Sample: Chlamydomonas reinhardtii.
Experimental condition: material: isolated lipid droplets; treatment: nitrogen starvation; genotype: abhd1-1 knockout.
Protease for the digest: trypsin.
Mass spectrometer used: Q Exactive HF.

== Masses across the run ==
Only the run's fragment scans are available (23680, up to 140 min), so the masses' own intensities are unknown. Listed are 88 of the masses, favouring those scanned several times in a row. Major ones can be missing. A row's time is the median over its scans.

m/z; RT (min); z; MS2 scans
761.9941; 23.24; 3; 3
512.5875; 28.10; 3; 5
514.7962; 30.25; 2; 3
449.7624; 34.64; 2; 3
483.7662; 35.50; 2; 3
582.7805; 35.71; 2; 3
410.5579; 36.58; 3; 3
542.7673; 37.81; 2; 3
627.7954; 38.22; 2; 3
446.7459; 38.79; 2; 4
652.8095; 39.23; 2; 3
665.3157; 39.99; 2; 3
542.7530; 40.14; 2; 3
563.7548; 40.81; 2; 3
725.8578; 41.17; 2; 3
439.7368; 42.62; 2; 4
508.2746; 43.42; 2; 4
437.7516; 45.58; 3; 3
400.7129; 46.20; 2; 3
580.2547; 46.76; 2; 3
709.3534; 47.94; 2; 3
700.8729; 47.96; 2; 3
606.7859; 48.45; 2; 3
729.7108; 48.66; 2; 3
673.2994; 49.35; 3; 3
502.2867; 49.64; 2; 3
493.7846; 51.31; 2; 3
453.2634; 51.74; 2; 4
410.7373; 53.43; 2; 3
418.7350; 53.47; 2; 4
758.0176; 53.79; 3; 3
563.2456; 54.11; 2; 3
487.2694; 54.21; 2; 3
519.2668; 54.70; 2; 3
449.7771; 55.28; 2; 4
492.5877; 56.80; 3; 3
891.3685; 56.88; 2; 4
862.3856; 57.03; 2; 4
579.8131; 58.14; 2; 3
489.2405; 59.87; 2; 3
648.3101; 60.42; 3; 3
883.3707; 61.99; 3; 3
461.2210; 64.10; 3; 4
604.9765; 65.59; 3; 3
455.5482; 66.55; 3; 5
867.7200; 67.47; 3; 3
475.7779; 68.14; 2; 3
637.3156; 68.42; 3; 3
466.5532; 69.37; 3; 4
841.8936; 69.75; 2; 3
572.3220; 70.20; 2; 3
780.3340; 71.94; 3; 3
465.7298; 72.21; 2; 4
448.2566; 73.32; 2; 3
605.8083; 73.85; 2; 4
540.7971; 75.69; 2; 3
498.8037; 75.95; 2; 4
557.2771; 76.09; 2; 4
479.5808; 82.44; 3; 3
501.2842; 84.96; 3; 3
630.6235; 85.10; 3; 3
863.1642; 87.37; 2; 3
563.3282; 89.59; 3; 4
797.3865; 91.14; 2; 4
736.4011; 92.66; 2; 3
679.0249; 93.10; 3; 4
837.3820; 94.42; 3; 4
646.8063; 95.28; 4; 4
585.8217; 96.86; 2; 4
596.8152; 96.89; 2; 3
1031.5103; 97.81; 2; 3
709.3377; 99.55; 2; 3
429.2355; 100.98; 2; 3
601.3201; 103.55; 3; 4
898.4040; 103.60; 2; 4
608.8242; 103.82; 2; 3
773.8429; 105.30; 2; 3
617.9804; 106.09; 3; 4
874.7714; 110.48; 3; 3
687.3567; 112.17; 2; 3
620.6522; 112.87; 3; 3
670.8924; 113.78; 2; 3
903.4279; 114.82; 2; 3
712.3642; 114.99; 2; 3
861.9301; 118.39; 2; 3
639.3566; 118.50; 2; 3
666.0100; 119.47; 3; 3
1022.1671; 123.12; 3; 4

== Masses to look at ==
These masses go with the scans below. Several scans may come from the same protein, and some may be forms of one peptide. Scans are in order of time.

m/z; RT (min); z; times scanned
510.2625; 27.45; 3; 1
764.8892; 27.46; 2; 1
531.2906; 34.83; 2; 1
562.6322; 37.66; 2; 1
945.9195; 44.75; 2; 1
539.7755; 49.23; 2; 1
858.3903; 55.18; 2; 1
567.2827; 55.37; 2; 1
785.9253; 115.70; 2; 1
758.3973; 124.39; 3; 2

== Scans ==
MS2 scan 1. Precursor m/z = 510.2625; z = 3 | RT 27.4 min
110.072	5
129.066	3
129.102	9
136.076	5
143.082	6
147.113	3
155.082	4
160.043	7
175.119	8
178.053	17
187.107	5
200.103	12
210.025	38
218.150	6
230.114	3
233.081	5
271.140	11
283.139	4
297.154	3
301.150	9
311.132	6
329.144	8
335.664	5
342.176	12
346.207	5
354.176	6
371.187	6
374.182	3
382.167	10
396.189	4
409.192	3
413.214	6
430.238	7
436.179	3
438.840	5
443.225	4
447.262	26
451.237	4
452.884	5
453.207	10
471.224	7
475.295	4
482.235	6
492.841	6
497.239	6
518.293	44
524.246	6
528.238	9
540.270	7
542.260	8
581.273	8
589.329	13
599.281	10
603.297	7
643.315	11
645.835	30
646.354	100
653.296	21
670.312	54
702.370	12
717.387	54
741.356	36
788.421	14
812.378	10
Leading candidate: AAAQAQEAAAGAATQAK
Estimated confidence: very strong
Annotation: y1 at 147.113, y2 at 218.150, y3 at 346.207, y4 at 447.262, y5 at 518.293, y6 at 589.329, y7 at 646.354, y8 at 717.387, y9 at 788.421, y10(2+) at 430.238, b2 at 143.082, b4 at 342.176, b5 at 413.214, b7 at 670.312, b8 at 741.356, b9 at 812.378, y1-H2O at 129.102, b5-NH3 at 396.189, b6-NH3 at 524.246, b7-NH3 at 653.296, AG internal at 129.066, AQ internal at 200.103, TQ internal at 230.114, AAQ internal at 271.140, ATQ-H2O internal at 283.139, ATQ internal at 301.150, AQE-H2O internal at 311.132, AQE internal at 329.144

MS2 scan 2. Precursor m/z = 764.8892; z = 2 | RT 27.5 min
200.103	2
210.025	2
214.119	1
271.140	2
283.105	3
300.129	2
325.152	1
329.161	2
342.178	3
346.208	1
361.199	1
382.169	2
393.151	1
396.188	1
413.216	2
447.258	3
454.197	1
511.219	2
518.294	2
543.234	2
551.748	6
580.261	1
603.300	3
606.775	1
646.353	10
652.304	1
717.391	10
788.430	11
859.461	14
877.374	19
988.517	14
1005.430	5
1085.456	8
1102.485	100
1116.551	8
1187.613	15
Same neutral mass as scan 1, at another charge and at about the same time. Shared peaks include scan 1's b4, b5, y3, y4, y5, y7, y8 and y9.
Leading candidate: AAAQAQEAAAGAATQAK
Estimated confidence: very strong
Annotation: y3 at 346.208, y4 at 447.258, y5 at 518.294, y7 at 646.353, y8 at 717.391, y9 at 788.430, y10 at 859.461, y11 at 988.517, y13 at 1187.613, b3 at 214.119, b4 at 342.178, b5 at 413.216, b4-NH3 at 325.152, b5-NH3 at 396.188, b7-H2O at 652.304, AAG internal at 200.103, AAQ internal at 271.140

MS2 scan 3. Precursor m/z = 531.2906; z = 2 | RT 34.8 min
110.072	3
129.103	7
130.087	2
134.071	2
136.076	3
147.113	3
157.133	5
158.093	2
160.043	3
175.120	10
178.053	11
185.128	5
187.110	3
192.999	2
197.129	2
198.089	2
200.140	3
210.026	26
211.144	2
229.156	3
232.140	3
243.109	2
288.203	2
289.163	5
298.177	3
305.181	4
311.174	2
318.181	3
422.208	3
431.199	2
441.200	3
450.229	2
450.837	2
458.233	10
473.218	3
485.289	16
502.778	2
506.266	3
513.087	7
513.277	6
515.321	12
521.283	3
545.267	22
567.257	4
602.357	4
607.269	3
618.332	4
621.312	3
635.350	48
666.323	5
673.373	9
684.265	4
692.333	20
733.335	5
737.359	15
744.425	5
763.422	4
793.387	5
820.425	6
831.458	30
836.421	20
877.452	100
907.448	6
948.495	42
Leading candidate: LAGGGAPVTYR
Estimated confidence: very strong
Annotation: y1 at 175.120, y5 at 635.350, y5(2+) at 318.181, y7 at 763.422, y8 at 820.425, y9 at 877.452, y10 at 948.495, b2 at 185.128, y1-NH3 at 158.093, y3-NH3 at 422.208, y5-NH3 at 618.332, b7-H2O at 506.266, a2 at 157.133, PV internal at 197.129, AGGG internal at 243.109, PVT internal at 298.177, Imm-Y at 136.076
Further peaks fit a co-eluting peptide: GVNTFSPEGR/2 at m/z 532.26, with y2 at 232.140, y4 at 458.233, y5 at 545.267, y6 at 692.333, y7 at 793.387

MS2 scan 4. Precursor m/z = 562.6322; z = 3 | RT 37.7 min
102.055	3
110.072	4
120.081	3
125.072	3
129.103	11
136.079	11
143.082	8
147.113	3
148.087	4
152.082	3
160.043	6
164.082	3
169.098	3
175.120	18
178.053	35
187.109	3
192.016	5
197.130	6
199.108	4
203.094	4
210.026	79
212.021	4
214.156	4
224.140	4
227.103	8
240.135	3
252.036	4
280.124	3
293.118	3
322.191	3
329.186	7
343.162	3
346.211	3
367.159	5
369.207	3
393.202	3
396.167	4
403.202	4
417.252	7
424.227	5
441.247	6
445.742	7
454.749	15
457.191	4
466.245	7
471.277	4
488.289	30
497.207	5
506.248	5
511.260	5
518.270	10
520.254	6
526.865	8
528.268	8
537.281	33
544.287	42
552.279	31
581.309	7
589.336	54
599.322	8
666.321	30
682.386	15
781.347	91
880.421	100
Leading candidate: AAEAQKAAEGAVTAAQAK
Estimated confidence: strong
Annotation: y1 at 147.113, y3 at 346.211, y4 at 417.252, y5 at 488.289, y6 at 589.336, y12(2+) at 544.287, b2 at 143.082, b4 at 343.162, b6 at 599.322, y1-H2O at 129.103, y3-NH3 at 329.186, b2-H2O at 125.072, b6-H2O at 581.309, Imm-E at 102.055

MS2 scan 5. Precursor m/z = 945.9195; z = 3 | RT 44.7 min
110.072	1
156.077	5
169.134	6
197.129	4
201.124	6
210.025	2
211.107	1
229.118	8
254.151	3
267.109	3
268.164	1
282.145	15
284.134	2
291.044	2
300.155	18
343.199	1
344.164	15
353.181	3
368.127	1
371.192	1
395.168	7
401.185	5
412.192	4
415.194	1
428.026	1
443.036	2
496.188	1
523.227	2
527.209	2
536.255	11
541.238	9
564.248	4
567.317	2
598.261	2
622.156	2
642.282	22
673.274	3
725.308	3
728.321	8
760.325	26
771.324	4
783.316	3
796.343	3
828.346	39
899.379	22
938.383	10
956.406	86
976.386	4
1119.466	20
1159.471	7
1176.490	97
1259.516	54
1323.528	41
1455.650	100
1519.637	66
Leading candidate: none found

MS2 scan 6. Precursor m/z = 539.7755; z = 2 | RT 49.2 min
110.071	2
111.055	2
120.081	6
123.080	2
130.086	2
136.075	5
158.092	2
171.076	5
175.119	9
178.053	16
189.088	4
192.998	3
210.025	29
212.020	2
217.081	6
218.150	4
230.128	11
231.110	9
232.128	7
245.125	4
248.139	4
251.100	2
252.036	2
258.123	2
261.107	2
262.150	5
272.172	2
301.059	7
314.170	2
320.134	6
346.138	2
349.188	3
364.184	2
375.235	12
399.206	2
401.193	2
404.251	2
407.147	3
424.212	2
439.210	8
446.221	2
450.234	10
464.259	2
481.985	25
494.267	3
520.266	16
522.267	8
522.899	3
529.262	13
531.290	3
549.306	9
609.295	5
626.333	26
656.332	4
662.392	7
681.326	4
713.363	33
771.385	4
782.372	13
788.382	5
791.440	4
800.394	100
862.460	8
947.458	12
Leading candidate: TDAELVTMAK
Estimated confidence: strong
Annotation: y2 at 218.150, y3 at 349.188, y4 at 450.234, y5 at 549.306, y6 at 662.392, y7 at 791.440, y8 at 862.460, b2 at 217.081, y1-NH3 at 130.086, y5-H2O at 531.290, a2 at 189.088

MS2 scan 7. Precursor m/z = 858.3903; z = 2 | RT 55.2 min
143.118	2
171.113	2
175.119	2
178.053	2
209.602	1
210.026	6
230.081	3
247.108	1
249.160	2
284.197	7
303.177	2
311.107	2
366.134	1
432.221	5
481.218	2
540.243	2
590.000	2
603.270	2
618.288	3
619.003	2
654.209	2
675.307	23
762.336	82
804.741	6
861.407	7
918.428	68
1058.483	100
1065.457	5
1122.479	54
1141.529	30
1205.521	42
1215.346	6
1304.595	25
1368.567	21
Leading candidate: GILYM[+15.9949]GM[+15.9949]GVSGGEEGAR
Estimated confidence: very strong
Annotation: y1 at 175.119, y3 at 303.177, y4 at 432.221, y6 at 618.288, y7 at 675.307, y8 at 762.336, y9 at 861.407, y10 at 918.428, y11 at 1065.457, y12 at 1122.479, b2 at 171.113, b3 at 284.197, y12-CH4SO at 1058.483, y13-CH4SO at 1205.521, a2 at 143.118, YM[+15.9949] internal at 311.107

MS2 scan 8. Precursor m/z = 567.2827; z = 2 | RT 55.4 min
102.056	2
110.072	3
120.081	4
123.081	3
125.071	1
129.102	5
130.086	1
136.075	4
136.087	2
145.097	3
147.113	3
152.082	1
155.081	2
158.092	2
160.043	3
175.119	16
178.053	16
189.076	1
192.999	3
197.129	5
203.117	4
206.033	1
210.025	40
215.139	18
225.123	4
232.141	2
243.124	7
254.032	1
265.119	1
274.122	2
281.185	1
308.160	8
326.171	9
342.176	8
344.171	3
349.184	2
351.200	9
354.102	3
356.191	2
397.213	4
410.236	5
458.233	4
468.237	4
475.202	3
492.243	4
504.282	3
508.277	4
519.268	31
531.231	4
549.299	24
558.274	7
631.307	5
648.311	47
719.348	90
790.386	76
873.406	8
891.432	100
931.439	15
Leading candidate: ELTAAEASWR
Estimated confidence: very strong
Annotation: y1 at 175.119, y4 at 519.268, y5 at 648.311, y6 at 719.348, y7 at 790.386, y8 at 891.432, y1-NH3 at 158.092, y2-NH3 at 344.171, b2-H2O at 225.123, b3-H2O at 326.171, a1 at 102.056, a2 at 215.139, parent-H2O(2+) at 558.274

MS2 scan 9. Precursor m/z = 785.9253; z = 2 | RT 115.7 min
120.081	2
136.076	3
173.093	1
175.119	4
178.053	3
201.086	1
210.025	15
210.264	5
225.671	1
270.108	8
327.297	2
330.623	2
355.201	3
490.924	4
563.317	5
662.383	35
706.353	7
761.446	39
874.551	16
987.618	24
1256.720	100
Leading candidate: EANPGDLLVVTSSIR
Estimated confidence: very strong
Annotation: y1 at 175.119, y5 at 563.317, y6 at 662.383, y7 at 761.446, y9 at 987.618, y12 at 1256.720, b2 at 201.086, a2 at 173.093, PGD internal at 270.108

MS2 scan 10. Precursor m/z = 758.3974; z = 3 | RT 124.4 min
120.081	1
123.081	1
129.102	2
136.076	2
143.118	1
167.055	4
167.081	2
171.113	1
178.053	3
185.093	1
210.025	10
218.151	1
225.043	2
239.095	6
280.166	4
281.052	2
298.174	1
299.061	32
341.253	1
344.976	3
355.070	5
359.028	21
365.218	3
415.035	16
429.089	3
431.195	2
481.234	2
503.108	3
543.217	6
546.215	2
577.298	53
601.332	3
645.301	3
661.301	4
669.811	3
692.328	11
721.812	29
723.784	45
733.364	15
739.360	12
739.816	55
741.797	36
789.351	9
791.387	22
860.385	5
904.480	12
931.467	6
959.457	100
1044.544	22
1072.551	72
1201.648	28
Leading candidate: VAYERNPELPSLLVDPDFAK
Estimated confidence: very strong
Annotation: y2 at 218.151, y3 at 365.218, y5 at 577.298, y6 at 692.328, y7 at 791.387, y8 at 904.480, y11 at 1201.648, y11(2+) at 601.332, b2 at 171.113, b6 at 733.364, b8 at 959.457, b9 at 1072.551, y1-H2O at 129.102, a2 at 143.118, a8 at 931.467, a9 at 1044.544, PS-H2O internal at 167.081, PS internal at 185.093, LPS-H2O internal at 280.166, LPS internal at 298.174, PDFA internal at 431.195, Imm-F at 120.081, Imm-Y at 136.076

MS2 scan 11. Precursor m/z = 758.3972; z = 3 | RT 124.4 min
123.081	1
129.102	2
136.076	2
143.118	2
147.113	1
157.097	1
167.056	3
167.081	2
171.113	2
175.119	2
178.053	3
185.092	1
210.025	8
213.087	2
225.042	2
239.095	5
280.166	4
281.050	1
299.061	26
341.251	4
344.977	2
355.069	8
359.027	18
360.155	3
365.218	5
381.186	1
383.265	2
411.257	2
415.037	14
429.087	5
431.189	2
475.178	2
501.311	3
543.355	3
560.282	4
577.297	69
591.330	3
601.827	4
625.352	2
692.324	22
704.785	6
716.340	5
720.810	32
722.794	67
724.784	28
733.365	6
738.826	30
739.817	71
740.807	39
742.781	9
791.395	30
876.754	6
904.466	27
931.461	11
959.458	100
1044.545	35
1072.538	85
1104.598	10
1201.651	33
The same precursor as scan 10 and at about the same time. Recurring here: that scan's b8, b9, y3, y5, y6, y7, y8 and y11.
Leading candidate: VAYERNPELPSLLVDPDFAK
Estimated confidence: very strong
Annotation: y1 at 147.113, y3 at 365.218, y5 at 577.297, y6 at 692.324, y7 at 791.395, y8 at 904.466, y10 at 1104.598, y11 at 1201.651, b2 at 171.113, b6 at 733.365, b8 at 959.458, b9 at 1072.538, y1-H2O at 129.102, b6-NH3 at 716.340, a2 at 143.118, a8 at 931.461, a9 at 1044.545, PS-CO internal at 157.097, PS-H2O internal at 167.081, PS internal at 185.092, DP internal at 213.087, PDF internal at 360.155, LPSL internal at 411.257, PDFA internal at 431.189, DPDF internal at 475.178, PSLLVD internal at 625.352, Imm-Y at 136.076

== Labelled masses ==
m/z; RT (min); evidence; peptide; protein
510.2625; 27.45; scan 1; AAAQAQEAAAGAATQAK; ADP-ribosylglycohydrolase (A0A2K3D8I0)
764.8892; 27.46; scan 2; AAAQAQEAAAGAATQAK; ADP-ribosylglycohydrolase (A0A2K3D8I0)
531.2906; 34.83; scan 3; LAGGGAPVTYR; Uncharacterized protein (A0A2K3E4R7)
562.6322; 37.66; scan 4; AAEAQKAAEGAVTAAQAK; ADP-ribosylglycohydrolase (A0A2K3D8I0)
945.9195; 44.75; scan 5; unknown; -
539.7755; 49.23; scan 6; TDAELVTMAK; Carbamoyl phosphate synthase arginine-specific small chain (A8IMN5)
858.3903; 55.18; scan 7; GILYM[+15.9949]GM[+15.9949]GVSGGEEGAR; 6-phosphogluconate dehydrogenase, decarboxylating (A8J5F7)
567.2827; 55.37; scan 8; ELTAAEASWR; 6-phosphogluconate dehydrogenase, decarboxylating (A8J5F7)
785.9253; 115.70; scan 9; EANPGDLLVVTSSIR; Uncharacterized protein (A0A2K3E4R7)
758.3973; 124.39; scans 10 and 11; VAYERNPELPSLLVDPDFAK; 6-phosphogluconate dehydrogenase, decarboxylating (A8J5F7)

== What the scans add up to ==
- Scans 1, 2 and 4: 2 peptides of ADP-ribosylglycohydrolase (CHLRE_11g477950v5, A0A2K3D8I0). These scans cover residues 493-510 and 644-660 of its 1011 residues.
- Scans 3 and 9: 2 peptides of Uncharacterized protein (CHLRE_01g001950v5, A0A2K3E4R7). These scans cover residues 310-335 of its 373 residues.
- Scans 7, 8, 10 and 11: 3 peptides of 6-phosphogluconate dehydrogenase, decarboxylating (CHLRE_12g526800v5, A8J5F7). These scans cover residues 199-215 and 459-488 of its 566 residues.